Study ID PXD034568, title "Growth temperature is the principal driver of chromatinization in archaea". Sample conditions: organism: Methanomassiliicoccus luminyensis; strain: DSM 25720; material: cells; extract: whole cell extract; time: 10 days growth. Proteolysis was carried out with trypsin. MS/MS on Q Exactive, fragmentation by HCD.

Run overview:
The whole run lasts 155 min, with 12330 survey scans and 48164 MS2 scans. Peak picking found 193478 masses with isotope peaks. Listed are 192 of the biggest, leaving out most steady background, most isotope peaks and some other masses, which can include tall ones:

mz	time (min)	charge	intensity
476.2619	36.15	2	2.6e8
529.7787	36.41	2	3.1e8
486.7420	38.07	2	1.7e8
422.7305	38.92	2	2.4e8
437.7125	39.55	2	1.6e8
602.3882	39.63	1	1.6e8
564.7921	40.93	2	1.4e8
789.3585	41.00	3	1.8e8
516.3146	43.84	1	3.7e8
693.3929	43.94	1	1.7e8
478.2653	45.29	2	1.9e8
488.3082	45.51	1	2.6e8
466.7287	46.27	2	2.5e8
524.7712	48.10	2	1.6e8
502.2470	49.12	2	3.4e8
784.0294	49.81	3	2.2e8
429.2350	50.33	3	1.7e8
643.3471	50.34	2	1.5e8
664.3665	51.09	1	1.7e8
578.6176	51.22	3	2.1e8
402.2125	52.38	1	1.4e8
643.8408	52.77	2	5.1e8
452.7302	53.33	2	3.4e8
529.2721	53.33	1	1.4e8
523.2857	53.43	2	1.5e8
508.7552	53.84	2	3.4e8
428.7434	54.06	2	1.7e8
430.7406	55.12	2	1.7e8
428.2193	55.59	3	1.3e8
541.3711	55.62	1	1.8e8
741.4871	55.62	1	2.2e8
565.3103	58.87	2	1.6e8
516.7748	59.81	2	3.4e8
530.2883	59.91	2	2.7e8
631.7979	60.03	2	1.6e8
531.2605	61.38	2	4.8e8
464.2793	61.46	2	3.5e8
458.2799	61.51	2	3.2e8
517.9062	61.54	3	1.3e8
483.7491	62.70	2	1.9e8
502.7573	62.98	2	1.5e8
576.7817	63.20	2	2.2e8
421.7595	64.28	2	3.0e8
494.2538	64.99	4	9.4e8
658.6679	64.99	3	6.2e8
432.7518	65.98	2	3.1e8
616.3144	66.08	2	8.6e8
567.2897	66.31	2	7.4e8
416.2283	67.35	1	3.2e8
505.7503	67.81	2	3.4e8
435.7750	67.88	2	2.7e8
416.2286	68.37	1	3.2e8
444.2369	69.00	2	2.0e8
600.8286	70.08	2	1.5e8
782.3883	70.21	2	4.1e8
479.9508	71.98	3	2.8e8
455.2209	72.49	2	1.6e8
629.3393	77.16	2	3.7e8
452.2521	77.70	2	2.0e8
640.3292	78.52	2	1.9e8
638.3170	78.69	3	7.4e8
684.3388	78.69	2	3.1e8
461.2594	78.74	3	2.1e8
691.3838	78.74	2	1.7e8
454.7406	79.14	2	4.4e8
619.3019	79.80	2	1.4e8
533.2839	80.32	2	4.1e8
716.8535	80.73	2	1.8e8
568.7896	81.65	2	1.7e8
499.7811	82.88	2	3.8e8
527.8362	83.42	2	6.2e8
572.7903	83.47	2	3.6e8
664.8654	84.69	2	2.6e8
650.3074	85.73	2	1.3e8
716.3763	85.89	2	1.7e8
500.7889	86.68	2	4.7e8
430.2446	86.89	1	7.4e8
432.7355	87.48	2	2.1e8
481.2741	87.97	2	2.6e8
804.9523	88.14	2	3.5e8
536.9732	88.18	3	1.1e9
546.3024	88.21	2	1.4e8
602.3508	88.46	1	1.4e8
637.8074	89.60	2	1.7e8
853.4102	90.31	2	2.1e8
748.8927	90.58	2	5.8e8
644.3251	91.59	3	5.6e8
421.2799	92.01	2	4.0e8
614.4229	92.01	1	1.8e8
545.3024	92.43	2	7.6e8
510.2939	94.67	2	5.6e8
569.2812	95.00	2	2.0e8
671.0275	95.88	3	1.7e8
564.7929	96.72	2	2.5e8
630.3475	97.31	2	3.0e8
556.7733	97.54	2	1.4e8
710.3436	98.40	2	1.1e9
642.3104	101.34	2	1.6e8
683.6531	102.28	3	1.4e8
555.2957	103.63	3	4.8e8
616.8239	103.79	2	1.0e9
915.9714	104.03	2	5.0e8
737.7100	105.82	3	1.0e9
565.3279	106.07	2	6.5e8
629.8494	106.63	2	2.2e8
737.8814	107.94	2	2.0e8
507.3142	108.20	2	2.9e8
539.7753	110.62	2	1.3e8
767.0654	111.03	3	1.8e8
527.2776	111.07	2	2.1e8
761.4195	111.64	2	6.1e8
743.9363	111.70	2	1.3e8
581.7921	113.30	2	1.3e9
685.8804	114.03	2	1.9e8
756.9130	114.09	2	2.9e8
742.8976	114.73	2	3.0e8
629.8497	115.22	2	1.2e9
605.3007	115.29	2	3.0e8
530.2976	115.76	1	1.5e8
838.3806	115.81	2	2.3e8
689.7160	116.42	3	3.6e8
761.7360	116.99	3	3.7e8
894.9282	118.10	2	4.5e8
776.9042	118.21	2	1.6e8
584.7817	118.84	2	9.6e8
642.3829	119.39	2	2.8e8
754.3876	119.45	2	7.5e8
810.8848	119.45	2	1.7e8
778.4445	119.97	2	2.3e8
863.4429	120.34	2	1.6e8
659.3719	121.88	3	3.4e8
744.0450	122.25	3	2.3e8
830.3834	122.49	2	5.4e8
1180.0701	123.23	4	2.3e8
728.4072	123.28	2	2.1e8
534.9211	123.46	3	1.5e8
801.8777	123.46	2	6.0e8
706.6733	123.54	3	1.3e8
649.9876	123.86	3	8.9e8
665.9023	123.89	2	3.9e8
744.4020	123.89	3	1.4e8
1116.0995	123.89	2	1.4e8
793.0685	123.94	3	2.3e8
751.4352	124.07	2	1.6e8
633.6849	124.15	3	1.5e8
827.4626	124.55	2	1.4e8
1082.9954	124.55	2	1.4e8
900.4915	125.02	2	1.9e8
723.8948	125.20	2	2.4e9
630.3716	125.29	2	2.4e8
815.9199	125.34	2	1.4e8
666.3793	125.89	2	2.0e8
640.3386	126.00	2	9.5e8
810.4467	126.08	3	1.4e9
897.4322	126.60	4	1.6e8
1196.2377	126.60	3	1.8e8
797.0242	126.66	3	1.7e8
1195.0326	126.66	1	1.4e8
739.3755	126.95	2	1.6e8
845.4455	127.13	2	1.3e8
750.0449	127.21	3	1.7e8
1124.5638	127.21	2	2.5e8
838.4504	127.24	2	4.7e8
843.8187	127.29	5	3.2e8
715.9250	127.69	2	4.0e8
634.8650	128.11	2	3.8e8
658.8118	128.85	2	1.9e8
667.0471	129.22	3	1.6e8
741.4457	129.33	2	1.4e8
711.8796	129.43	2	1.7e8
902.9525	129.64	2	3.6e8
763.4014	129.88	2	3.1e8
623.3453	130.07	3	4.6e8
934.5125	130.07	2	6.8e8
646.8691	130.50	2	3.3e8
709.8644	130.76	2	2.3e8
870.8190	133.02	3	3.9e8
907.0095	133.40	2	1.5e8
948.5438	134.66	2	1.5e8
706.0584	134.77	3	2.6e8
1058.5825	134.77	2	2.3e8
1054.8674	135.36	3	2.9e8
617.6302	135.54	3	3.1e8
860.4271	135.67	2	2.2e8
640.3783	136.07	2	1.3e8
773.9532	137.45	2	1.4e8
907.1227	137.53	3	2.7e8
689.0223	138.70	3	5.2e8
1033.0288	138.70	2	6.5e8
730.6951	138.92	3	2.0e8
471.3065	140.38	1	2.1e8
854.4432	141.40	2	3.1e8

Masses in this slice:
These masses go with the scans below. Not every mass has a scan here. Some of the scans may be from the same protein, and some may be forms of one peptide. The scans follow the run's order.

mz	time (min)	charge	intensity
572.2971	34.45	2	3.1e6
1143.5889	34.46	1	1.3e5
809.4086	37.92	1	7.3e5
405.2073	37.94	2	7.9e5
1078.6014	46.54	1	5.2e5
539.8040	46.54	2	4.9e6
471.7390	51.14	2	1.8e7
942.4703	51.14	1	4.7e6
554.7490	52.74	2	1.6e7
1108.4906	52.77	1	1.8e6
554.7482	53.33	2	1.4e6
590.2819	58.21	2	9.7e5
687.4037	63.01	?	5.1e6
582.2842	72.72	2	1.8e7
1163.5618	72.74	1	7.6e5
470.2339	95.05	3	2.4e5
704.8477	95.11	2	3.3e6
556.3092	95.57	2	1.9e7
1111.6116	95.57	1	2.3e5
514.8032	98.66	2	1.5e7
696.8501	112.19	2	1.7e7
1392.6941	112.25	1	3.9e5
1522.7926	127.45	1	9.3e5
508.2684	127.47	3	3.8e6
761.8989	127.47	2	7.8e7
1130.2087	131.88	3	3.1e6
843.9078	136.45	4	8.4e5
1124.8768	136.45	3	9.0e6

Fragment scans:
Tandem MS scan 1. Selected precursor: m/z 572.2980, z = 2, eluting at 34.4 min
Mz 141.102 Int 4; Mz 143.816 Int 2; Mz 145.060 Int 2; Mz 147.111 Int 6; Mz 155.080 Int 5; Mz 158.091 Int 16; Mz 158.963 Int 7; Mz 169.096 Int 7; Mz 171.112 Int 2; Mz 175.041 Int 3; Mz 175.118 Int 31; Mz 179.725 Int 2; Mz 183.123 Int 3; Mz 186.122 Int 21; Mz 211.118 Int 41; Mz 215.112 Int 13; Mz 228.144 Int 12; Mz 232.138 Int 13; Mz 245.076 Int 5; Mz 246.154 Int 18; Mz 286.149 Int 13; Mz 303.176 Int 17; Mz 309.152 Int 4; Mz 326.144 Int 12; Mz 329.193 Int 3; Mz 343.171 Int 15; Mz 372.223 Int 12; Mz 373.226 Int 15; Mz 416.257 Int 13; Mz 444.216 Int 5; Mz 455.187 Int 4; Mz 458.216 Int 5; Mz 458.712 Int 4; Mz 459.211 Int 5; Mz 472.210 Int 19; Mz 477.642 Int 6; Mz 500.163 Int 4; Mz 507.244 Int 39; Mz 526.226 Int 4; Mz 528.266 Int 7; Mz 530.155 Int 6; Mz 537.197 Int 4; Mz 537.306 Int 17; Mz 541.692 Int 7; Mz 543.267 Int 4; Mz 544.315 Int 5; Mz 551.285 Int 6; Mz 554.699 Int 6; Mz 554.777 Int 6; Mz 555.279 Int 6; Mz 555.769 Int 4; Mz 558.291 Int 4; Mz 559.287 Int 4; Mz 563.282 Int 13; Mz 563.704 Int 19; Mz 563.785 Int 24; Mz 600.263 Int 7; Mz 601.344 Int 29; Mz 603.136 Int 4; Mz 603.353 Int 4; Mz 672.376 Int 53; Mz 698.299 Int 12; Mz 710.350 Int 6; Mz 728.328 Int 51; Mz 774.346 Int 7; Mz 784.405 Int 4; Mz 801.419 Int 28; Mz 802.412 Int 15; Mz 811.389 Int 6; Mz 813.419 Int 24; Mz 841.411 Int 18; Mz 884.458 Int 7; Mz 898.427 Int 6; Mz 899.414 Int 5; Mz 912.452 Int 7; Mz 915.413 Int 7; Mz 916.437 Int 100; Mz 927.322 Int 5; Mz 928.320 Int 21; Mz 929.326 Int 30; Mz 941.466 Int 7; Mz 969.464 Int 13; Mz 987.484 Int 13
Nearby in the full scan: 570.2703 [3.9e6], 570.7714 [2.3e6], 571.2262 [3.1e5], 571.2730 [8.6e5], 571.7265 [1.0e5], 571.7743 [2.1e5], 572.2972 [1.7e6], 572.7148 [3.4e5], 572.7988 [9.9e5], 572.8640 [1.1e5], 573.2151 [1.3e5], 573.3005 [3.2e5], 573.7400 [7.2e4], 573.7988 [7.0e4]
Top hit: ARDEAGQIAGR
Estimated confidence: 0.99
Ion assignments: 916.437 y9, 672.376 y7, 728.328 b7, 211.118 b2-NH3, 175.118 y1, 601.344 y6, 801.419 y8, 563.785 p-NH3++, 813.419 a8, 472.210 b4, 841.411 b8, 303.176 y3, 158.091 y1-NH3, 343.171 b3, 563.282 p-H2O++, 215.112 y2-NH3, 969.464 b10, 416.257 y4, 286.149 y3-NH3, 232.138 y2, 228.144 b2, 326.144 b3-NH3, 912.452 b9, 884.458 a9, 528.266 y10-NH3++, 600.263 b6, 898.427 y9-H2O, 444.216 a4, 245.076 internal-DE, 899.414 y9-NH3, 544.315 y5, 455.187 b4-NH3, 784.405 y8-NH3, 526.226 b5-NH3

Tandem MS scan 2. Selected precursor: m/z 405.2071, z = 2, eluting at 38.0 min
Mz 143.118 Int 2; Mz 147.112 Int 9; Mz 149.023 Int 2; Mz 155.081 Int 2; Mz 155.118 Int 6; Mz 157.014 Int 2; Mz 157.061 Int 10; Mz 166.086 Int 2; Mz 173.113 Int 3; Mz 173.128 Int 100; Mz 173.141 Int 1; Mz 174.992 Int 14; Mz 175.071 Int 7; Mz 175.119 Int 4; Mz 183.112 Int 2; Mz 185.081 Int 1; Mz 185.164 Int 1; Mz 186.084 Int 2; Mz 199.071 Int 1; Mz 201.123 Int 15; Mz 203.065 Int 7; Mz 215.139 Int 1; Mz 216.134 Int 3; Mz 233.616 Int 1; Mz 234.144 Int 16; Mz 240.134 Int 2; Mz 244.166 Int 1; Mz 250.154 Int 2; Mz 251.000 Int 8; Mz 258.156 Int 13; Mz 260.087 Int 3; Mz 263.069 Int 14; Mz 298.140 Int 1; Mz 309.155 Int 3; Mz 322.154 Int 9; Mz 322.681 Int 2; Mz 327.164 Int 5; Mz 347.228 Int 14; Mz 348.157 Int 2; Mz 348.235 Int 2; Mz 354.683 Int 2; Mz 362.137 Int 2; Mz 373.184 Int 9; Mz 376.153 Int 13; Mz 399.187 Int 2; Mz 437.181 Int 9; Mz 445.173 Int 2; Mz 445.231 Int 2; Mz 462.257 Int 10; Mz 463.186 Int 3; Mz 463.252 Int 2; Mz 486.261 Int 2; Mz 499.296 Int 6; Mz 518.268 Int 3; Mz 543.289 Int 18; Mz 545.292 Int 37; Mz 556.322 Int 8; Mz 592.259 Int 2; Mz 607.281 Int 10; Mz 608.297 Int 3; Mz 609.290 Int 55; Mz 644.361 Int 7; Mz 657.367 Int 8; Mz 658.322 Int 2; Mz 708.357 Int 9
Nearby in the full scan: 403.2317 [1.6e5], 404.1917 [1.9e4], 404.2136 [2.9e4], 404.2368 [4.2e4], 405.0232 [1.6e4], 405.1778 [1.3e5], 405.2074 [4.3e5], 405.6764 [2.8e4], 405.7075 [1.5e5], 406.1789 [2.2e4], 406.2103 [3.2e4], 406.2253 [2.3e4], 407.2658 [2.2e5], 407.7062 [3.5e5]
Top hit: TVM[Oxidation]DLSK
Estimated confidence: 0.99
Ion assignments: 173.128 a2, 609.290 y5, 545.292 y5-CH4SO, 234.144 y2, 201.123 b2, 347.228 y3, 263.069 internal-M[Oxidation]D, 376.153 internal-M[Oxidation]DL, 462.257 y4, 147.112 y1, 708.357 y6, 644.361 y6-CH4SO, 463.186 b4, 216.134 y2-H2O, 348.157 b3, 183.112 b2-H2O, 354.683 y6++, 445.173 b4-H2O, 322.681 y6-CH4SO++, 399.187 b4-CH4SO, 362.137 internal-VM[Oxidation]D, 592.259 y5-NH3, 445.231 y4-NH3

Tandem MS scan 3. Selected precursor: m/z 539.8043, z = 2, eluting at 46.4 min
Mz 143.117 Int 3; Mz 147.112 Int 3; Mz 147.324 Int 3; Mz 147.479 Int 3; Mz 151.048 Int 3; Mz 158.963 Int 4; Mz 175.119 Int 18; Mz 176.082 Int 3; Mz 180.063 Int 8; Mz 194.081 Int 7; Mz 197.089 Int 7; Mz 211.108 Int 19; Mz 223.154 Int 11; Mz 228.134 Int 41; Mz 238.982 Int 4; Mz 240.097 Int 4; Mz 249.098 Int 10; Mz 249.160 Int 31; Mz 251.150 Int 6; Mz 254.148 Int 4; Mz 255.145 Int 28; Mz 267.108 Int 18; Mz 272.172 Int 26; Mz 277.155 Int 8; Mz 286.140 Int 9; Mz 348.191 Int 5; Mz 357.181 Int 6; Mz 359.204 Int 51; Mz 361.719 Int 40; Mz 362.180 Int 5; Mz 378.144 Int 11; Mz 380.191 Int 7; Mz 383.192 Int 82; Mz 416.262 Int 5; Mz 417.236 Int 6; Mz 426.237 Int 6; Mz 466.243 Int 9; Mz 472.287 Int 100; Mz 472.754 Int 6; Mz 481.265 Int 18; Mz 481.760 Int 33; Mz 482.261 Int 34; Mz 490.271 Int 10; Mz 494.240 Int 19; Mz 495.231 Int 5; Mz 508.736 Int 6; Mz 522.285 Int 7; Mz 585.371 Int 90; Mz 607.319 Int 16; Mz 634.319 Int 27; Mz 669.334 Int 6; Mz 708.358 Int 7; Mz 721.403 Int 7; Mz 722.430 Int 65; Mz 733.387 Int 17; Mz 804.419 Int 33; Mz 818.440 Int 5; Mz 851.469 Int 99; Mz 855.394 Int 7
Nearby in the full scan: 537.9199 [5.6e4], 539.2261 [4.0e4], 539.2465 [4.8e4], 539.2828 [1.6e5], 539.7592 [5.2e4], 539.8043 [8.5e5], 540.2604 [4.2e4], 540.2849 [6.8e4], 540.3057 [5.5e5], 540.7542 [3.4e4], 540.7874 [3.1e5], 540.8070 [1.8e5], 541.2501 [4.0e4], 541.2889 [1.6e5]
Top hit: VQEHILSPR
Estimated confidence: 0.99
Ion assignments: 472.287 y4, 851.469 y7, 585.371 y5, 722.430 y6, 359.204 y3, 228.134 b2, 361.719 y6++, 482.261 y8-NH3++ iso1, 481.760 y8-NH3++, 255.145 y2-NH3, 272.172 y2, 211.108 b2-NH3, 494.240 b4, 481.265 y8-H2O++, 175.119 y1, 267.108 internal-EH, 607.319 b5, 223.154 internal-HI-CO, 249.098 internal-EH-H2O, 490.271 y8++, 466.243 a4, 380.191 internal-EHI, 251.150 internal-HI, 357.181 b3, 417.236 y7-H2O++, 426.237 y7++, 362.180 internal-EHI-H2O

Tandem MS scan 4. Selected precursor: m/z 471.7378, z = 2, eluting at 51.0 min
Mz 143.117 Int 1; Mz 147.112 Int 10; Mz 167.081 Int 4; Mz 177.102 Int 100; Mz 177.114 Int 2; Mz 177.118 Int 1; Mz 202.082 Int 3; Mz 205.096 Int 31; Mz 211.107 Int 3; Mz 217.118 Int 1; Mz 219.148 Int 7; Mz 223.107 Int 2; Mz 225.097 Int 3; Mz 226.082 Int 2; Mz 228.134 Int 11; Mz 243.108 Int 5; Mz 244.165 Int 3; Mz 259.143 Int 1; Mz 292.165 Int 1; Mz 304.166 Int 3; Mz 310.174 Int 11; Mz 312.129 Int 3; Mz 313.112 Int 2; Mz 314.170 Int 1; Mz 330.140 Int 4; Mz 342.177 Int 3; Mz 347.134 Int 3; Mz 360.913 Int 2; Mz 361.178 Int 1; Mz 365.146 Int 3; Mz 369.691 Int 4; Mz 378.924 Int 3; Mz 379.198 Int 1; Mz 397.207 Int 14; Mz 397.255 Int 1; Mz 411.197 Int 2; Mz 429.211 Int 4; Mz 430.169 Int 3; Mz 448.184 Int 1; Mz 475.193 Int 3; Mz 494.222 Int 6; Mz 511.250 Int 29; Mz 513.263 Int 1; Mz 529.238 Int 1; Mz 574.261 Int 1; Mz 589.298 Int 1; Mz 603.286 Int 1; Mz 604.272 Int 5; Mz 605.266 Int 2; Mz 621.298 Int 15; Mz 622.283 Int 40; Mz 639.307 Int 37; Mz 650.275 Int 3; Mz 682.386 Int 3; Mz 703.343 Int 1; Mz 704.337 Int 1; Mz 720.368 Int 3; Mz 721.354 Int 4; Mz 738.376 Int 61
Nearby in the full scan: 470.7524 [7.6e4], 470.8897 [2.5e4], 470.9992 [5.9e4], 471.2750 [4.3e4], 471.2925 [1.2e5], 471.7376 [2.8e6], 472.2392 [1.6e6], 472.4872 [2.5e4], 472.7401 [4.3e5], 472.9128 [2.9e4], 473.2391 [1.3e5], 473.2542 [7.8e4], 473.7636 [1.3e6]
Top hit: GFVQNSYK
Estimated confidence: 0.99
Ion assignments: 177.102 a2, 738.376 y6, 622.283 y5-NH3, 639.307 y5, 205.096 b2, 511.250 y4, 621.298 y5-H2O, 397.207 y3, 310.174 y2, 228.134 internal-VQ, 147.112 y1, 494.222 y4-NH3, 243.108 internal-QN, 721.354 y6-NH3, 429.211 internal-VQNS, 330.140 internal-QNS, 369.691 y6++, 342.177 internal-VQN, 365.146 internal-NSY, 304.166 b3, 202.082 internal-NS, 720.368 y6-H2O, 347.134 internal-NSY-H2O, 312.129 internal-QNS-H2O, 379.198 y3-H2O, 529.238 b5-NH3, 361.178 y6-NH3++, 292.165 y2-H2O

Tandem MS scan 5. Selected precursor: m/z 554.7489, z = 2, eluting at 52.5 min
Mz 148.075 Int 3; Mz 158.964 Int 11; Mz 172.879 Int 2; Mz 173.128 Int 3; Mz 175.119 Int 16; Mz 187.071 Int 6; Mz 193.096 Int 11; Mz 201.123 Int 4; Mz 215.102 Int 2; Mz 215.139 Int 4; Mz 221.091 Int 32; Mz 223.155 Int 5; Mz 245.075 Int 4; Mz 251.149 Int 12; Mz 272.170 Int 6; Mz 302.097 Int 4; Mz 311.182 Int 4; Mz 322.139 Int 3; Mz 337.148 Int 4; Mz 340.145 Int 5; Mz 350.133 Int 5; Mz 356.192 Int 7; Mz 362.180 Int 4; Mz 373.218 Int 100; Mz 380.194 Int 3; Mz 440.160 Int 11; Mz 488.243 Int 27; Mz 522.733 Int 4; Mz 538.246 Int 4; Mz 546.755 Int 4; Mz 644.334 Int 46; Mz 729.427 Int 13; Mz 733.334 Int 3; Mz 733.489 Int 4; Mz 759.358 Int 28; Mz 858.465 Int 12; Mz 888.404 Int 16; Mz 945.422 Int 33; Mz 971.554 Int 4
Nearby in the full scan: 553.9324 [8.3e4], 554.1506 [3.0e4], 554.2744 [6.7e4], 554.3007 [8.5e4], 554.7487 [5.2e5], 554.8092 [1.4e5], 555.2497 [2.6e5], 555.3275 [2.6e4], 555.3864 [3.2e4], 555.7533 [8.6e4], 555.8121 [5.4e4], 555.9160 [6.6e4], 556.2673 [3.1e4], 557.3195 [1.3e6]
Top hit: YGEDGVDPTR
Estimated confidence: 0.99
Ion assignments: 373.218 y3, 644.334 y6, 945.422 y9, 221.091 b2, 759.358 y7, 488.243 y4, 175.119 y1, 888.404 y8, 193.096 a2, 356.192 y3-NH3, 187.071 internal-GE, 350.133 b3, 245.075 internal-ED, 302.097 internal-GED, 322.139 a3, 215.102 internal-VD

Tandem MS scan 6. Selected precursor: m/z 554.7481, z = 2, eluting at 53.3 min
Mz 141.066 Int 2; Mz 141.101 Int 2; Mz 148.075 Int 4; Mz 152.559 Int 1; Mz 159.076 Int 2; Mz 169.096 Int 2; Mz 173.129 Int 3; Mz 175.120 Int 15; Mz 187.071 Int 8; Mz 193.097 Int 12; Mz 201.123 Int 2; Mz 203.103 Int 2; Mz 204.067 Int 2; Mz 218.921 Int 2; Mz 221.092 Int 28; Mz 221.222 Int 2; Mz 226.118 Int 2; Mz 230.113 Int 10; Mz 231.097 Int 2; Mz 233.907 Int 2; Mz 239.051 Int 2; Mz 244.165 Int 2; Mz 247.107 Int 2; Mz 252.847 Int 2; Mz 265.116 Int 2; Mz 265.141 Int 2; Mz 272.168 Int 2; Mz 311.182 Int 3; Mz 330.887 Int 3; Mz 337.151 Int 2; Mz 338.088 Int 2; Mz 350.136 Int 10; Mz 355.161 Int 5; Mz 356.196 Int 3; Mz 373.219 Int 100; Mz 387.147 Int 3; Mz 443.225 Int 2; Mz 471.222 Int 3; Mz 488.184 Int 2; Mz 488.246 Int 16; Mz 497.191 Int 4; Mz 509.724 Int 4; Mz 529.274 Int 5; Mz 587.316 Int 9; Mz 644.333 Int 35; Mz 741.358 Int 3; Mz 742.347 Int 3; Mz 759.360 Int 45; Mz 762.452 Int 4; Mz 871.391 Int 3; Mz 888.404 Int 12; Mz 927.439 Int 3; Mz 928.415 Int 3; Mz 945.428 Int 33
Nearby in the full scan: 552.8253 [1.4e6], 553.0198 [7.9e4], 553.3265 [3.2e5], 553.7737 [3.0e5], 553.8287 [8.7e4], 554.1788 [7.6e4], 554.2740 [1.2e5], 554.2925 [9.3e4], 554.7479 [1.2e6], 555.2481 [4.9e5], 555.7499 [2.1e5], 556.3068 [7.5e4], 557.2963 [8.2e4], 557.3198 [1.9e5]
Same precursor as scan 5. The peaks in common include that scan's b3, y1, y3, y4, y6, y7, y8 and y9.
Top hit: YGEDGVDPTR
Estimated confidence: 0.99
Ion assignments: 373.219 y3, 759.360 y7, 644.333 y6, 945.428 y9, 221.092 b2, 488.246 y4, 175.120 y1, 888.404 y8, 193.097 a2, 350.136 b3, 587.316 y5, 187.071 internal-GE, 742.347 y7-NH3, 928.415 y9-NH3, 871.391 y8-NH3, 471.222 y4-NH3, 356.196 y3-NH3, 741.358 y7-H2O, 159.076 internal-GE-CO

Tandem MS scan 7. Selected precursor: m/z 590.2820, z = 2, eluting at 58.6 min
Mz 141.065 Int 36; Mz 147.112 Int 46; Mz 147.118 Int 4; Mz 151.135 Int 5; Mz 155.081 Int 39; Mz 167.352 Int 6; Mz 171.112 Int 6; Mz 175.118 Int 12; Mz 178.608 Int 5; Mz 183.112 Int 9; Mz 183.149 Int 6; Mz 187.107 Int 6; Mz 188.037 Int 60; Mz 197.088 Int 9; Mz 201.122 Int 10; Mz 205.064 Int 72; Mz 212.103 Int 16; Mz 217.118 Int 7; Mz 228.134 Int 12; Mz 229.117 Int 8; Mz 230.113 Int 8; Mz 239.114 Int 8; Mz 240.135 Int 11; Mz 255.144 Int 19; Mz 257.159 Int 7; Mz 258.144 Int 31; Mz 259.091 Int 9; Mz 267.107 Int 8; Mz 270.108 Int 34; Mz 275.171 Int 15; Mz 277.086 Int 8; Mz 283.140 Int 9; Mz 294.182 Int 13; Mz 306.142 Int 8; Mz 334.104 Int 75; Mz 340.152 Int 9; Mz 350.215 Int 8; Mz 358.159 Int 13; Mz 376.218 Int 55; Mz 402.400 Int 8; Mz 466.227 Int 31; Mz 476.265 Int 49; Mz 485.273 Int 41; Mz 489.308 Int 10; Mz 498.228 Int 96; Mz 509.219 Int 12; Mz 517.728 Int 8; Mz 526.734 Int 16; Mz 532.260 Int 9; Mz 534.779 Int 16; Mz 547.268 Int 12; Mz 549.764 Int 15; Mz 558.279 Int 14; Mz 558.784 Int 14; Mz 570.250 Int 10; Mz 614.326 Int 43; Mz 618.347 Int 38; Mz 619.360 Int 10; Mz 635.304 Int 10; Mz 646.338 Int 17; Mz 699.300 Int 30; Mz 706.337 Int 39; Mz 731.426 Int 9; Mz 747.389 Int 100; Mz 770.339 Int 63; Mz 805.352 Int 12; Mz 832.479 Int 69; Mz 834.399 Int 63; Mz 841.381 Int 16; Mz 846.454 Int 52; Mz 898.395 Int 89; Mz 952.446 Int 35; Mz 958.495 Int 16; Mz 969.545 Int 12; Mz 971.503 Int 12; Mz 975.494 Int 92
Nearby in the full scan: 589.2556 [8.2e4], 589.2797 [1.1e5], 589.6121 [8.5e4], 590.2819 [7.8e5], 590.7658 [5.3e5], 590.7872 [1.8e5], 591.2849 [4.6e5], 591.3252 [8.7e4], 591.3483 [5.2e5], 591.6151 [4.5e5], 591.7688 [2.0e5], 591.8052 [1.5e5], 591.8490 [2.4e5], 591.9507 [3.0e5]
Top hit: GM[Oxidation]EVEELTQK
Estimated confidence: 0.99
Ion assignments: 747.389 y6, 975.494 y8, 334.104 b3, 205.064 b2, 376.218 y3, 846.454 y7, 147.112 y1, 618.347 y5, 141.065 b2-CH4SO, 270.108 b3-CH4SO, 258.144 y2-NH3, 275.171 y2, 558.784 p-CH4SO++ iso1, 558.279 p-CH4SO++, 358.159 internal-EVE, 489.308 y4, 340.152 internal-EVE-H2O, 257.159 y2-H2O

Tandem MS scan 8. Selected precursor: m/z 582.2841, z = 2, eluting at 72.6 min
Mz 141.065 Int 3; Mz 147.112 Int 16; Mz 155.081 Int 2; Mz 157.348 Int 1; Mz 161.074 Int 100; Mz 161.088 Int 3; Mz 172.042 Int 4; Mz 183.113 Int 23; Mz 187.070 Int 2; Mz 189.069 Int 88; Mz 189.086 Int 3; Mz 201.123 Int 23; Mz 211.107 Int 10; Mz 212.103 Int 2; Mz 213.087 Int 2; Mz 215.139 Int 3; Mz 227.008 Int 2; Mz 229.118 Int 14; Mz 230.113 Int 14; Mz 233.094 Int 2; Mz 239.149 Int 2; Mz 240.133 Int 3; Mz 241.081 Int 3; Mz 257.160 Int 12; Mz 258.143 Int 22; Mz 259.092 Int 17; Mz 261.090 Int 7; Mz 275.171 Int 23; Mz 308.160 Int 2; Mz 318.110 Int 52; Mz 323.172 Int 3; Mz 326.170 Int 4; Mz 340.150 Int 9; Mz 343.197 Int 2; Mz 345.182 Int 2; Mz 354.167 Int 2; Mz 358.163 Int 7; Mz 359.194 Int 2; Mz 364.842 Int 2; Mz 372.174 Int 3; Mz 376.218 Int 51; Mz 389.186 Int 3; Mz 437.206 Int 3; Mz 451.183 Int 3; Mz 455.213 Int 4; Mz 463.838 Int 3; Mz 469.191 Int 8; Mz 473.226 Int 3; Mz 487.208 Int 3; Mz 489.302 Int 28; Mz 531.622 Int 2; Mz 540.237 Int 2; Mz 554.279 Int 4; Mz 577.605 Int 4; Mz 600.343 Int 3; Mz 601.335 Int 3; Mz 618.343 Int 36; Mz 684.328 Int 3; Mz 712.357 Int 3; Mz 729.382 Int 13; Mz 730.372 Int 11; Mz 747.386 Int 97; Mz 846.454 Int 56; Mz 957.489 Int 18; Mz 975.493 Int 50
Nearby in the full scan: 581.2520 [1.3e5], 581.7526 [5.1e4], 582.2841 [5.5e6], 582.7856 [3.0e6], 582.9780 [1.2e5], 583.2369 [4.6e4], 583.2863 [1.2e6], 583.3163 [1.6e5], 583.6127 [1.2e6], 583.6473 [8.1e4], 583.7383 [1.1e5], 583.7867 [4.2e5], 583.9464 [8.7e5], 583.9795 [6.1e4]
Compared with scan 7, this peptide measures about 16.00 Da lighter. Shared peaks include that scan's y1, y2, y3, y4, y5, y6, y7 and y8. Moved by the same mass: that scan's b2 to 189.069, b3 to 318.110.
Top hit: GMEVEELTQK
Estimated confidence: 0.99
Ion assignments: 161.074 a2, 747.386 y6, 189.069 b2, 846.454 y7, 318.110 b3, 376.218 y3, 975.493 y8, 618.343 y5, 489.302 y4, 201.123 internal-EV-CO, 275.171 y2, 258.143 y2-NH3, 957.489 y8-H2O, 259.092 internal-EE, 147.112 y1, 229.118 internal-EV, 230.113 internal-TQ, 729.382 y6-H2O, 257.160 y2-H2O, 211.107 internal-EV-H2O, 340.150 internal-EVE-H2O, 261.090 internal-ME, 358.163 internal-EVE, 241.081 internal-EE-H2O, 215.139 internal-LT, 372.174 internal-EEL, 473.226 internal-EELT, 343.197 internal-LTQ, 354.167 internal-EEL-H2O, 233.094 internal-ME-CO, 359.194 y3-NH3, 212.103 internal-TQ-H2O

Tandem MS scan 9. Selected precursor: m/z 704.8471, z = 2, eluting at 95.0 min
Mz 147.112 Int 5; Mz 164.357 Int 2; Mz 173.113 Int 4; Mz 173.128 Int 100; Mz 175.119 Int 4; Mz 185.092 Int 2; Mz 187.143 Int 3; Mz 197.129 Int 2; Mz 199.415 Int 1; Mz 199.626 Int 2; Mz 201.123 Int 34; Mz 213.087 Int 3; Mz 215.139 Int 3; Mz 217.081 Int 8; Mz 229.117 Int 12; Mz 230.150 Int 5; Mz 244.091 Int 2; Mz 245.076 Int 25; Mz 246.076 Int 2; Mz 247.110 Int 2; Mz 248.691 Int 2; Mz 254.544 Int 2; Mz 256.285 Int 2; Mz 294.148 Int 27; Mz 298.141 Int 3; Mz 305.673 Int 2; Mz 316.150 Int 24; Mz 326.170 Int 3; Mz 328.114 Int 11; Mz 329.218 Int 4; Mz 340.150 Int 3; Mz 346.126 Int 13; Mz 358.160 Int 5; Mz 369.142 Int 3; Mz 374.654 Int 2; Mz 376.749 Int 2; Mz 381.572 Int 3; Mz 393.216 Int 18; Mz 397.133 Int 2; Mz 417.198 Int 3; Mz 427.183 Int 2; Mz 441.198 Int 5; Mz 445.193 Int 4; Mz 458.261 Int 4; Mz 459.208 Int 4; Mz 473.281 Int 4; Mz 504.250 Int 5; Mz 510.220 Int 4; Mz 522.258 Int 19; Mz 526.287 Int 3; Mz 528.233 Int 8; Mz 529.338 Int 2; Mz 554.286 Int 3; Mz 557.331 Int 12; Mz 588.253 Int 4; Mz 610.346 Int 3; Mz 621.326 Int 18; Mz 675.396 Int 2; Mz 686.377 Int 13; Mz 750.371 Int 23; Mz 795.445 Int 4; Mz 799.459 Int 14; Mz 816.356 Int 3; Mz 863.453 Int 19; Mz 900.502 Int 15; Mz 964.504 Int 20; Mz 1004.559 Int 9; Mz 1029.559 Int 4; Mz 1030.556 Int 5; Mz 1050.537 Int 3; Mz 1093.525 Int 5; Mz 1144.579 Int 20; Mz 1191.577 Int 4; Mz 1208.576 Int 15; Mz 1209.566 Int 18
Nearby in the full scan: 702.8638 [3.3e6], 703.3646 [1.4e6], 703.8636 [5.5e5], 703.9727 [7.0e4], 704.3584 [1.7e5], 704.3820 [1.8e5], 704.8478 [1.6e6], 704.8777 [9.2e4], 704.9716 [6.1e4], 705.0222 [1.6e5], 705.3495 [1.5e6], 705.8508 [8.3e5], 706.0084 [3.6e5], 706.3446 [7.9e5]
Top hit: SLDETLEVEVM[Oxidation]K
Estimated confidence: 0.99
Ion assignments: 173.128 a2, 201.123 b2, 294.148 y2, 245.076 internal-DE, 316.150 b3, 750.371 y6, 964.504 y8, 1144.579 y10-CH4SO, 522.258 y4, 863.453 y7, 393.216 y3, 621.326 y5, 1208.576 y10, 900.502 y8-CH4SO, 799.459 y7-CH4SO, 346.126 internal-DET, 557.331 y5-CH4SO, 229.117 internal-LD, 328.114 internal-DET-H2O, 217.081 internal-DE-CO, 528.233 b5-H2O, 147.112 y1, 504.250 y4-H2O, 358.160 internal-LDE, 230.150 y2-CH4SO, 458.261 y4-CH4SO, 459.208 internal-LDET, 329.218 y3-CH4SO, 445.193 b4, 340.150 internal-LDE-H2O, 298.141 b3-H2O, 215.139 internal-TL, 187.143 internal-TL-CO, 417.198 a4, 427.183 b4-H2O, 197.129 internal-TL-H2O, 247.110 internal-VM[Oxidation]

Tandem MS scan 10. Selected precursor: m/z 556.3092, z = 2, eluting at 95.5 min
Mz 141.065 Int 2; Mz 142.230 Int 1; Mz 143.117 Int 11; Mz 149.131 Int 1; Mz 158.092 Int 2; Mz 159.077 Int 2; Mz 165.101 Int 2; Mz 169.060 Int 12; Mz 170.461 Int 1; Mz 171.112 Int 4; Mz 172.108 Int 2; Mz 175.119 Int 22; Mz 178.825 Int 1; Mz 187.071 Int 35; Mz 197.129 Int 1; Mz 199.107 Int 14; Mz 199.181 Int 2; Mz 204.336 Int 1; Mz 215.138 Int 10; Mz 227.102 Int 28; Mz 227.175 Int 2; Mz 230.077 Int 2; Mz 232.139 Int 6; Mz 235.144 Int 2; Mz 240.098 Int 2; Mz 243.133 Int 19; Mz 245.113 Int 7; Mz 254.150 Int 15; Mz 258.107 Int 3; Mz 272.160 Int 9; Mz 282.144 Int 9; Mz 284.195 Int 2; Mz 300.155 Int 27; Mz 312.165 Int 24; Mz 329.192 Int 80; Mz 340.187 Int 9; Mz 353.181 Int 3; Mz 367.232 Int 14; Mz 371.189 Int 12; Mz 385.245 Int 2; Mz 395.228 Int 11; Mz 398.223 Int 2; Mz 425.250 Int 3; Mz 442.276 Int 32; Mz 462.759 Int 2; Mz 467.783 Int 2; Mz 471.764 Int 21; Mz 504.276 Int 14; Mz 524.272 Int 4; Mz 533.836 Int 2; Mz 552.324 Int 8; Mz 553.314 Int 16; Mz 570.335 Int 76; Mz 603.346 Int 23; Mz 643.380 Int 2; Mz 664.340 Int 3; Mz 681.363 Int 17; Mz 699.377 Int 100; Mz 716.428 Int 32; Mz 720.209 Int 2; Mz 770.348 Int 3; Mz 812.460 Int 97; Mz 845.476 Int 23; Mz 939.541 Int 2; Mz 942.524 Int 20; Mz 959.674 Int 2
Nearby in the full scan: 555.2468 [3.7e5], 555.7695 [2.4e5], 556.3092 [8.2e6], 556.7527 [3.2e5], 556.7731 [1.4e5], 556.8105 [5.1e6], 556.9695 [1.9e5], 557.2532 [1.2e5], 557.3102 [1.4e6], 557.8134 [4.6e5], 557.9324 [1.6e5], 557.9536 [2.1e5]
Top hit: EGILEQLPGR
Estimated confidence: 0.99
Ion assignments: 699.377 y6, 812.460 y7, 329.192 y3, 570.335 y5, 187.071 b2, 442.276 y4, 300.155 b3, 312.165 y3-NH3, 175.119 y1, 243.133 internal-LE, 681.363 y6-H2O, 553.314 y5-NH3, 169.060 b2-H2O, 371.189 internal-LEQ, 395.228 b4-H2O, 143.117 internal-GI-CO, 215.138 internal-LE-CO, 272.160 a3, 282.144 b3-H2O, 232.139 y2, 171.112 internal-GI, 524.272 b5-H2O, 353.181 internal-LEQ-H2O, 425.250 y4-NH3, 258.107 internal-EQ, 158.092 y1-NH3, 227.175 internal-IL, 398.223 y7-NH3++, 199.181 internal-IL-CO, 159.077 a2, 240.098 internal-EQ-H2O, 284.195 internal-GIL

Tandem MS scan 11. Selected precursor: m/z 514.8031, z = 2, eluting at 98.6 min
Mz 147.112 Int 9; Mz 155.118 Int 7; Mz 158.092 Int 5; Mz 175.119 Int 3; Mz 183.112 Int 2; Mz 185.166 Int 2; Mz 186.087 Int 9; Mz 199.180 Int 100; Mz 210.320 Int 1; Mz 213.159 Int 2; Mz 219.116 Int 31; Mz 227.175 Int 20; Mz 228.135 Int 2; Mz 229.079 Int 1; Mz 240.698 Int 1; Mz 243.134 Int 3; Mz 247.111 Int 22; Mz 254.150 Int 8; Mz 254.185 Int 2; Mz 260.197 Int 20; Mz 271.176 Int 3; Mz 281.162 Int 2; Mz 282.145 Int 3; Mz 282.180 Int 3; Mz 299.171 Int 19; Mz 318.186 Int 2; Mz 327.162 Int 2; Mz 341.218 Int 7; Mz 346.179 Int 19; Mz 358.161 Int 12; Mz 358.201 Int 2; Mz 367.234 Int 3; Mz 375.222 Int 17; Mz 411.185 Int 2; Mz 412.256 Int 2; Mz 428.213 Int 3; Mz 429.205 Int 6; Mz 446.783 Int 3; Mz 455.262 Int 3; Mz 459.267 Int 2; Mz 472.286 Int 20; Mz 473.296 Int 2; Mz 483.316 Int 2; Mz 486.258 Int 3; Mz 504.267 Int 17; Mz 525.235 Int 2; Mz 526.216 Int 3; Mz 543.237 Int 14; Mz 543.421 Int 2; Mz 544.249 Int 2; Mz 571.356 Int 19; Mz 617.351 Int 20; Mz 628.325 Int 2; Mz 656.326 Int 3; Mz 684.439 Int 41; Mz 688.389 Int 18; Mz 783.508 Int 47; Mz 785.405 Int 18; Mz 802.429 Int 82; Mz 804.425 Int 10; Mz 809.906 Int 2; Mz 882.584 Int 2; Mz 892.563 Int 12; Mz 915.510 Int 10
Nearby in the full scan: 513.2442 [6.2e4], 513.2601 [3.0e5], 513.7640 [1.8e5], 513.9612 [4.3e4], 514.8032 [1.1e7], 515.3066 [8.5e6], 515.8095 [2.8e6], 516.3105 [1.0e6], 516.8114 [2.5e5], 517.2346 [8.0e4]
Top hit: LINALEDLK
Estimated confidence: 0.99
Ion assignments: 199.180 a2, 802.429 y7, 617.351 y5, 227.175 b2, 260.197 y2, 299.171 internal-INA, 688.389 y6, 785.405 y7-NH3, 375.222 y3, 504.267 y4, 358.161 internal-LED, 915.510 y8, 186.087 internal-NA, 147.112 y1, 341.218 b3, 158.092 internal-NA-CO, 428.213 internal-NALE, 486.258 y4-H2O, 243.134 internal-LE, 412.256 b4, 228.135 internal-IN, 358.201 y3-NH3

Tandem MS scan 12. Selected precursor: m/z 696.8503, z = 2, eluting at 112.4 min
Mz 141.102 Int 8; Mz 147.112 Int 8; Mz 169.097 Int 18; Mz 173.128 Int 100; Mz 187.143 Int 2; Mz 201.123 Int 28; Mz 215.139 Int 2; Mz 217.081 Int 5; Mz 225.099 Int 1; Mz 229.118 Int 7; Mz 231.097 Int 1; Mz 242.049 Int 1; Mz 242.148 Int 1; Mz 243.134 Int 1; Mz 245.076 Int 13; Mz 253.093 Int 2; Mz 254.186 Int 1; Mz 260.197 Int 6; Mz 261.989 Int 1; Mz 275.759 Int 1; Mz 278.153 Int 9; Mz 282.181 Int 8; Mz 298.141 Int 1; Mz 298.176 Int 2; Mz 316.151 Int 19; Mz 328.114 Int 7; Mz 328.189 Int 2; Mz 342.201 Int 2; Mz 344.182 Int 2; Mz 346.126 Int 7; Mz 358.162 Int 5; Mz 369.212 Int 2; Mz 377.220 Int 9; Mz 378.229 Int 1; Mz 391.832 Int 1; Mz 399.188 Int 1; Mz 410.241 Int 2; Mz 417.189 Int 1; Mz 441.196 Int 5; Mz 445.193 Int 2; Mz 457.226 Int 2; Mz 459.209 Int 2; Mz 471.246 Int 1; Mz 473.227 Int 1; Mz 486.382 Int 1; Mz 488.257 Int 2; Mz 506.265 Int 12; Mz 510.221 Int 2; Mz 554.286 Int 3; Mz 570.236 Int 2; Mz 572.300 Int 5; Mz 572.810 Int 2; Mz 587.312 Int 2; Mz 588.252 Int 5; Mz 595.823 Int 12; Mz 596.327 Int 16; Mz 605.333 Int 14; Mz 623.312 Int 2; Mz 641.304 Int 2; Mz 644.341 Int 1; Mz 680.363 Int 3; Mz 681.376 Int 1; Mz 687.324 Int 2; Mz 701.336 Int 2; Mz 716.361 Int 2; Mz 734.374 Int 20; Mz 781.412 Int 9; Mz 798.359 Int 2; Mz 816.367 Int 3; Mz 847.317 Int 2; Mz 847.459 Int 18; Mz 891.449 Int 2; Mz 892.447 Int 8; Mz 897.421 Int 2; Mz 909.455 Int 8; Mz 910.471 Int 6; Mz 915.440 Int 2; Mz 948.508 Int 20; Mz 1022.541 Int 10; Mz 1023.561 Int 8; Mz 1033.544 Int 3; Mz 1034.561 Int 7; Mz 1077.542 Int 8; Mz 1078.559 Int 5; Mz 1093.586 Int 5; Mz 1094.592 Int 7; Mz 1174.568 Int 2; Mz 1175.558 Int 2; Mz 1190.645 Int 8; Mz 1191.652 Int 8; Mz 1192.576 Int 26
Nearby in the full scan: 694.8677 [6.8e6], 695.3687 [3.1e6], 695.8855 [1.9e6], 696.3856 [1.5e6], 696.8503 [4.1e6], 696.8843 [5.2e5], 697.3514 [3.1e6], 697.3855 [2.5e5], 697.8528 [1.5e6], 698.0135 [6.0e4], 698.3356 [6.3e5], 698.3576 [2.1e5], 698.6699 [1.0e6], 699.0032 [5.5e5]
Against scan 9, the neutral mass is about 15.99 Da lighter. The peaks in common include that scan's b2, b3, b4 and y1. Moved by the same mass: that scan's y2 to 278.153, y3 to 377.220, y4 to 506.265, y5 to 605.333, y6 to 734.374.
Top hit: SLDETLEVEVMK
Estimated confidence: 0.99
Ion assignments: 173.128 a2, 201.123 b2, 1192.576 y10, 948.508 y8, 734.374 y6, 316.151 b3, 847.459 y7, 605.333 y5, 245.076 internal-DE, 506.265 y4, 377.220 y3, 278.153 y2, 1077.542 y9, 147.112 y1, 328.114 internal-DET-H2O, 229.118 internal-LD, 346.126 internal-DET, 358.162 internal-LDE, 217.081 internal-DE-CO, 445.193 b4, 344.182 internal-ETL, 1175.558 y10-NH3, 1174.568 y10-H2O, 187.143 internal-TL-CO, 459.209 internal-LDET, 457.226 internal-EVEV, 215.139 internal-TL, 716.361 y6-H2O, 342.201 internal-LEV, 328.189 internal-VEV, 488.257 y4-H2O, 471.246 internal-LEVE, 298.141 b3-H2O, 473.227 internal-ETLE, 243.134 internal-LE, 231.097 internal-ET

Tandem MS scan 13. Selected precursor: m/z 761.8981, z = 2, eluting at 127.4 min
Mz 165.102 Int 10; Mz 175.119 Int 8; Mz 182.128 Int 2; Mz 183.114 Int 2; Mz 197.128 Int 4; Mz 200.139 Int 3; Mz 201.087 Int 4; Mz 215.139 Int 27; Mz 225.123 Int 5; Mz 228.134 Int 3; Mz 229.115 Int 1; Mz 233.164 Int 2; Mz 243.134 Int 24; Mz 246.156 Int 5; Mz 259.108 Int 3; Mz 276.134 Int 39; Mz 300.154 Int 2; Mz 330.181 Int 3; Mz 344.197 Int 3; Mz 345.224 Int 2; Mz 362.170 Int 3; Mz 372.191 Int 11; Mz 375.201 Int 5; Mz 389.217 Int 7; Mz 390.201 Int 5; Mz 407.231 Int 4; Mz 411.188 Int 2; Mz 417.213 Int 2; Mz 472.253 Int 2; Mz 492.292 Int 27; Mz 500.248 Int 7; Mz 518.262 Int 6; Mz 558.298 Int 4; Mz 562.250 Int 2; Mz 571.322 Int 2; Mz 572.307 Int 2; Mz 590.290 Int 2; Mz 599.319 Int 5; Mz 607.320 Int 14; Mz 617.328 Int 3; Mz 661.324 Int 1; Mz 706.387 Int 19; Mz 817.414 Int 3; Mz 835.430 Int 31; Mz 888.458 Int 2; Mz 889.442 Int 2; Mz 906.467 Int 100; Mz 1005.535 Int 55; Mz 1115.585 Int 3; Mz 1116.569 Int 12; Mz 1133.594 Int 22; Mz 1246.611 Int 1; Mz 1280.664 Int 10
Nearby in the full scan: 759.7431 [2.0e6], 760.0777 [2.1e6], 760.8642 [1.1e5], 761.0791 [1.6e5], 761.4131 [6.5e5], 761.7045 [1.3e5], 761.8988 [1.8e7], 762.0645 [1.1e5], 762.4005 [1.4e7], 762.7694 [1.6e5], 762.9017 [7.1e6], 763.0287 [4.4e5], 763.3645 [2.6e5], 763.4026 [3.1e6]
Top hit: ELFQVAEVDFVAR
Estimated confidence: 0.99
Ion assignments: 906.467 y8, 1005.535 y9, 276.134 internal-FQ, 835.430 y7, 215.139 a2, 492.292 y4, 243.134 b2, 1133.594 y10, 706.387 y6, 607.320 y5, 1116.569 y10-NH3, 372.191 b3-H2O, 1280.664 y11, 175.119 y1, 389.217 internal-LFQ, 500.248 b4-H2O, 518.262 b4, 390.201 b3, 246.156 y2, 599.319 b5-H2O, 375.201 internal-FQV, 225.123 b2-H2O, 558.298 y10-H2O++, 201.087 internal-AE, 200.139 internal-QV-CO, 817.414 b7, 228.134 internal-QV, 1115.585 y10-H2O, 617.328 b5, 362.170 internal-VDF, 345.224 y3, 888.458 y8-H2O, 889.442 y8-NH3, 590.290 y5-NH3, 300.154 internal-VAE

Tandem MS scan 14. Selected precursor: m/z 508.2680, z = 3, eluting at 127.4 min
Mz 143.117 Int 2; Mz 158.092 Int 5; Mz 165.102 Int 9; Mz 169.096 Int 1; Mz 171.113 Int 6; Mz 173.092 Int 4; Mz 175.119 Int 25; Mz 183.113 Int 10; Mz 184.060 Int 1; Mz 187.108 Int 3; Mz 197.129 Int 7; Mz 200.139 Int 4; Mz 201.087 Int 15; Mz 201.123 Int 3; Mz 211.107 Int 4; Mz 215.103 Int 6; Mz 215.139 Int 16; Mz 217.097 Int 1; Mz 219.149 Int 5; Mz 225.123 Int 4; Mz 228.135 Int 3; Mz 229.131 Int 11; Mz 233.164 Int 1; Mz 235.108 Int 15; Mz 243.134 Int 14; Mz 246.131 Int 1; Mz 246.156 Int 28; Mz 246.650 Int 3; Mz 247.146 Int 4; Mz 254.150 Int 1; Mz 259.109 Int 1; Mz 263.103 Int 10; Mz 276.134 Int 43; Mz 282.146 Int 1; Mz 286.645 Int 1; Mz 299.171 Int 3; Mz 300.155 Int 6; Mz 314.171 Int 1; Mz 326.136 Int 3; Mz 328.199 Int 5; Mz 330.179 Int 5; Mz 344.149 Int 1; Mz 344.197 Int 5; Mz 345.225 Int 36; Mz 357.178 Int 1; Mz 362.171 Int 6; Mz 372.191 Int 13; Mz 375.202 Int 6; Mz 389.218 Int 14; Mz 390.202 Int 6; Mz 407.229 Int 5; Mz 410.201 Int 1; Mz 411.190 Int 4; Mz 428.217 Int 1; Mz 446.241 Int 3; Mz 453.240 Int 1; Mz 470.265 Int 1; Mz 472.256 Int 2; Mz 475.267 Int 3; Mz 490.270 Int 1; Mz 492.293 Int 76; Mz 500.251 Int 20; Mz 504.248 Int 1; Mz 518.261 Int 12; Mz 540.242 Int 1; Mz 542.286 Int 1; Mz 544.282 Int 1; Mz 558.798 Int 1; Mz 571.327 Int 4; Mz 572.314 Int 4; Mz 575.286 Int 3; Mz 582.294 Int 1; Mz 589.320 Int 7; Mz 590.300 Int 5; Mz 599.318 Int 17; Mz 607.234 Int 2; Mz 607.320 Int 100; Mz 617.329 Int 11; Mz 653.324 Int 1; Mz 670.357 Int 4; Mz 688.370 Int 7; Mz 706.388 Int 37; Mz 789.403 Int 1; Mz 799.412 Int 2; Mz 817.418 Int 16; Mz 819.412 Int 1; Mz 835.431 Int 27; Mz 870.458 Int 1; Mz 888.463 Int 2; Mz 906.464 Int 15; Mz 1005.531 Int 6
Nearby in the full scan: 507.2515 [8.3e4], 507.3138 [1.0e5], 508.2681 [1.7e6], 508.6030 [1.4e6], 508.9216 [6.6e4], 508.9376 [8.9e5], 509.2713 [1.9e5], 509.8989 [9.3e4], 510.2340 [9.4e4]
The same neutral mass as scan 13, in a different charge state and at about the same time. Recurring here: scan 13's y2, y3, y4, y5, y6, y7, y8 and y9.
Top hit: ELFQVAEVDFVAR
Estimated confidence: 0.99
Ion assignments: 607.320 y5, 492.293 y4, 276.134 internal-FQ, 706.388 y6, 345.225 y3, 246.156 y2, 835.431 y7, 175.119 y1, 500.251 b4-H2O, 599.318 b5-H2O, 215.139 a2, 235.108 internal-DF-CO, 201.087 internal-AE, 906.464 y8, 389.218 internal-LFQ, 243.134 b2, 372.191 b3-H2O, 518.261 b4, 617.329 b5, 229.131 y2-NH3, 263.103 internal-DF, 688.370 b6, 215.103 internal-VD, 375.202 internal-FQV, 300.155 internal-VAE, 362.171 internal-VDF, 1005.531 y9, 390.202 b3, 171.113 internal-VA, 219.149 internal-FV-CO, 328.199 y3-NH3, 158.092 y1-NH3, 173.092 internal-AE-CO, 200.139 internal-QV-CO, 670.357 b6-H2O, 225.123 b2-H2O, 247.146 internal-FV, 187.108 internal-VD-CO, 246.650 y4++, 228.135 internal-QV, 446.241 internal-FQVA, 299.171 internal-QVA, 475.267 y4-NH3, 143.117 internal-VA-CO, 888.463 y8-H2O, 282.146 internal-VAE-H2O, 428.217 internal-QVAE

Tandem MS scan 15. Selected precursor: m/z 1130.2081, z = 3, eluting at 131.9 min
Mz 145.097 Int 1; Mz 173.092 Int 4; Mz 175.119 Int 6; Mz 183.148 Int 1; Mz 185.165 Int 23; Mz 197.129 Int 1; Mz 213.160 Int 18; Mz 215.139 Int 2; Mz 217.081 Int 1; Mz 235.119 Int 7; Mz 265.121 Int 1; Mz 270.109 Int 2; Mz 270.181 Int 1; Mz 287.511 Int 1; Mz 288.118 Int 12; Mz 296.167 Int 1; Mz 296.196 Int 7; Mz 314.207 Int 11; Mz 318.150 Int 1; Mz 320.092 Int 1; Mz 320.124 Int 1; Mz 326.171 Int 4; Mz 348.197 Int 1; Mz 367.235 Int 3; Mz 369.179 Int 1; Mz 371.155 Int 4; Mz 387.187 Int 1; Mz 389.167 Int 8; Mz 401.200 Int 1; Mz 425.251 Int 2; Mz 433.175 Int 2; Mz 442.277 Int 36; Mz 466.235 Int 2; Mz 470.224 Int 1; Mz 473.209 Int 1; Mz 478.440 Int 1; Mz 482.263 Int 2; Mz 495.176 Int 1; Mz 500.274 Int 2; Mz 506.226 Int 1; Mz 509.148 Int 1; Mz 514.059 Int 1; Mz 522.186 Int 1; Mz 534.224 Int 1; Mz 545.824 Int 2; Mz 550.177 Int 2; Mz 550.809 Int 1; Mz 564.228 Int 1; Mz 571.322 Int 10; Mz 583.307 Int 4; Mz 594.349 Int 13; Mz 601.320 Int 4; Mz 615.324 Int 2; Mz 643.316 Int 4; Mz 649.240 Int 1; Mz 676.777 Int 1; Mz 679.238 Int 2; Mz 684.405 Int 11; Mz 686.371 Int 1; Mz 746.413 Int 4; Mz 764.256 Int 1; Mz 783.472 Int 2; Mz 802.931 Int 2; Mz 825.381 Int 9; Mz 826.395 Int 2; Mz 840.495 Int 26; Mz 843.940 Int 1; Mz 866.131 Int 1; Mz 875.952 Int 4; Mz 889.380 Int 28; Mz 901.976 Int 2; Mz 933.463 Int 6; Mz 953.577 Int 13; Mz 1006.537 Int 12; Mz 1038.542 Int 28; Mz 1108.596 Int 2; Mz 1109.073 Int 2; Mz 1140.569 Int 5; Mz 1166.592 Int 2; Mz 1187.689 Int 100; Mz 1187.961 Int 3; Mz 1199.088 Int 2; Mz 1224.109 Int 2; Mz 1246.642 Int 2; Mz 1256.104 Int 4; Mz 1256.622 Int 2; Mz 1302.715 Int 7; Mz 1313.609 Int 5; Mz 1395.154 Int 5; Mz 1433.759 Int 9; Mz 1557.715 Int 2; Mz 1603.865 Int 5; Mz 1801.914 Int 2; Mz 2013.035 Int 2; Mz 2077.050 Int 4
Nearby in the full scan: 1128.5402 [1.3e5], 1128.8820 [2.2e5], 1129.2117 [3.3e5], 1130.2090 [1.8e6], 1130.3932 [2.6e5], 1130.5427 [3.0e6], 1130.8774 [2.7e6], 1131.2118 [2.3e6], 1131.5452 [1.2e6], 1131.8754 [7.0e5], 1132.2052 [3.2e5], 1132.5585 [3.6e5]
Top hit: VITADTYDDDGFPIDM[Oxidation]GLMDPHLGVIEPGLR
Estimated confidence: 0.99
Ion assignments: 1187.689 y11, 442.277 y4, 1038.542 y19++, 840.495 y8, 185.165 a2, 213.160 b2, 594.349 y11++, 953.577 y9, 288.118 internal-TAD, 1006.537 y19-CH4SO++, 314.207 b3, 684.405 y6, 571.322 y5, 1433.759 y13, 389.167 internal-TADT, 296.196 b3-H2O, 235.119 internal-PH, 1302.715 y12, 933.463 y17++, 175.119 y1, 1603.865 y15, 643.316 internal-PIDM[Oxidation]GL, 326.171 internal-PID, 583.307 b6-H2O, 875.952 y16++, 601.320 b6, 173.092 internal-TA, 367.235 b4-H2O, 500.274 b5, 545.824 y10++, 482.263 b5-H2O, 425.251 y4-NH3, 215.139 internal-IT, 783.472 y7, 270.109 internal-TAD-H2O, 433.175 internal-IDM[Oxidation]G, 145.097 internal-TA-CO, 473.209 internal-PIDM[Oxidation], 495.176 internal-DTYD, 509.148 internal-YDDD, 217.081 internal-DT, 197.129 internal-IT-H2O, 401.200 internal-ITAD, 270.181 internal-LGV, 320.092 internal-DM[Oxidation]G, 318.150 internal-M[Oxidation]GL, 320.124 internal-DGF

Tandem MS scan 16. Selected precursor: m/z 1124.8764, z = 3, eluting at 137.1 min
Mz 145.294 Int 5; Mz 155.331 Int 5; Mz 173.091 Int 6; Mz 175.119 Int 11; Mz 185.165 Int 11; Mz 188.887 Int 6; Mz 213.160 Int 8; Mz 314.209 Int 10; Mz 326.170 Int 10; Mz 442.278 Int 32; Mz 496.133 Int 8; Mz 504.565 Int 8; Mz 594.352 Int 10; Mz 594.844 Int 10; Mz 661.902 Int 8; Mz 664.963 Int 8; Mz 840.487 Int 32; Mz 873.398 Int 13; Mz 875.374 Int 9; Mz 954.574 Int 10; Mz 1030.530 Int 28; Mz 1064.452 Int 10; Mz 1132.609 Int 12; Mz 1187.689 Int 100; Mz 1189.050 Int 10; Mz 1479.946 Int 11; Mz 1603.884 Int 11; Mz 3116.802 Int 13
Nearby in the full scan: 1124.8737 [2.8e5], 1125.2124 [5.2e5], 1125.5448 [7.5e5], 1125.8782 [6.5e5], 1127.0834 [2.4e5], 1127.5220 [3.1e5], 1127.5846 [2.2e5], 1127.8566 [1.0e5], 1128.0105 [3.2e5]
Relative to scan 15, this peptide measures about 16.00 Da lighter. The peaks in common include that scan's b2, b3, y1, y4, y8, y11, y11++ and y15. Shifted by that mass, divided by the ion's charge: scan 15's y19++ to 1030.530.
Top hit: VITADTYDDDGFPIDMGLMDPHLGVIEPGLR
Estimated confidence: 0.90
Ion assignments: 1187.689 y11, 442.278 y4, 840.487 y8, 1030.530 y19++, 1603.884 y15, 185.165 a2, 175.119 y1, 594.352 y11++, 326.170 internal-PID, 314.209 b3, 213.160 b2, 173.091 internal-TA

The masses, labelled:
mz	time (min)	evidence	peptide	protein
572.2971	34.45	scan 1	ARDEAGQIAGR	rpo1N
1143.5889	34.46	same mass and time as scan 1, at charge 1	ARDEAGQIAGR	rpo1N
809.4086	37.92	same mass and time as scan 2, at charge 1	TVM[Oxidation]DLSK	dnaG
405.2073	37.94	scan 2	TVM[Oxidation]DLSK	dnaG
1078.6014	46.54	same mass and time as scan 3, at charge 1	VQEHILSPR	rpo1N
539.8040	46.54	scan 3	VQEHILSPR	rpo1N
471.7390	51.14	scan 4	GFVQNSYK	rpo1N
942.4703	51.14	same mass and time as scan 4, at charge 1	GFVQNSYK	rpo1N
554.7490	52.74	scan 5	YGEDGVDPTR	rpo1N
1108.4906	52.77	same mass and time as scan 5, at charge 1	YGEDGVDPTR	rpo1N
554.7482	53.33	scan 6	YGEDGVDPTR	rpo1N
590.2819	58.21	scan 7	GM[Oxidation]EVEELTQK	dnaG
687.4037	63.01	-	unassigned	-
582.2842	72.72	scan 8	GMEVEELTQK	dnaG
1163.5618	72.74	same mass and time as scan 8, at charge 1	GMEVEELTQK	dnaG
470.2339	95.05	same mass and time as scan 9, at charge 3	SLDETLEVEVM[Oxidation]K	rpo1N
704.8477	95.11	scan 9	SLDETLEVEVM[Oxidation]K	rpo1N
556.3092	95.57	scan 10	EGILEQLPGR	rpo1N
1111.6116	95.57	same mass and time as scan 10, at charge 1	EGILEQLPGR	rpo1N
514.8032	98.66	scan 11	LINALEDLK	rpo1N
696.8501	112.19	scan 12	SLDETLEVEVMK	rpo1N
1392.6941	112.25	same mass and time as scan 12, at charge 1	SLDETLEVEVMK	rpo1N
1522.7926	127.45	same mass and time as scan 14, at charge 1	ELFQVAEVDFVAR	dnaG
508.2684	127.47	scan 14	ELFQVAEVDFVAR	dnaG
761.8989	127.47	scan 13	ELFQVAEVDFVAR	dnaG
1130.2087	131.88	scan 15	VITADTYDDDGFPIDM[Oxidation]GLMDPHLGVIEPGLR	rpo1N
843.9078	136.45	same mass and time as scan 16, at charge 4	VITADTYDDDGFPIDMGLMDPHLGVIEPGLR	rpo1N
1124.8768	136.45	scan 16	VITADTYDDDGFPIDMGLMDPHLGVIEPGLR	rpo1N

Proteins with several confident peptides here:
- Scans 1, 3, 4, 5, 6, 9, 10, 11, 12, 15 and 16: 8 peptides of DNA-directed RNA polymerase subunit Rpo1N (rpo1N, R9TC03, Methanomassiliicoccus intestinalis). These scans cover residues 30-60, 489-497, 687-708, 713-723, 786-793, 829-837 and 856-865 of its 931 residues.
- Scans 2, 7, 8, 13 and 14: 3 peptides of DNA primase DnaG (dnaG, R9T675, Methanomassiliicoccus intestinalis). These scans cover residues 205-211, 231-243 and 247-256 of its 469 residues.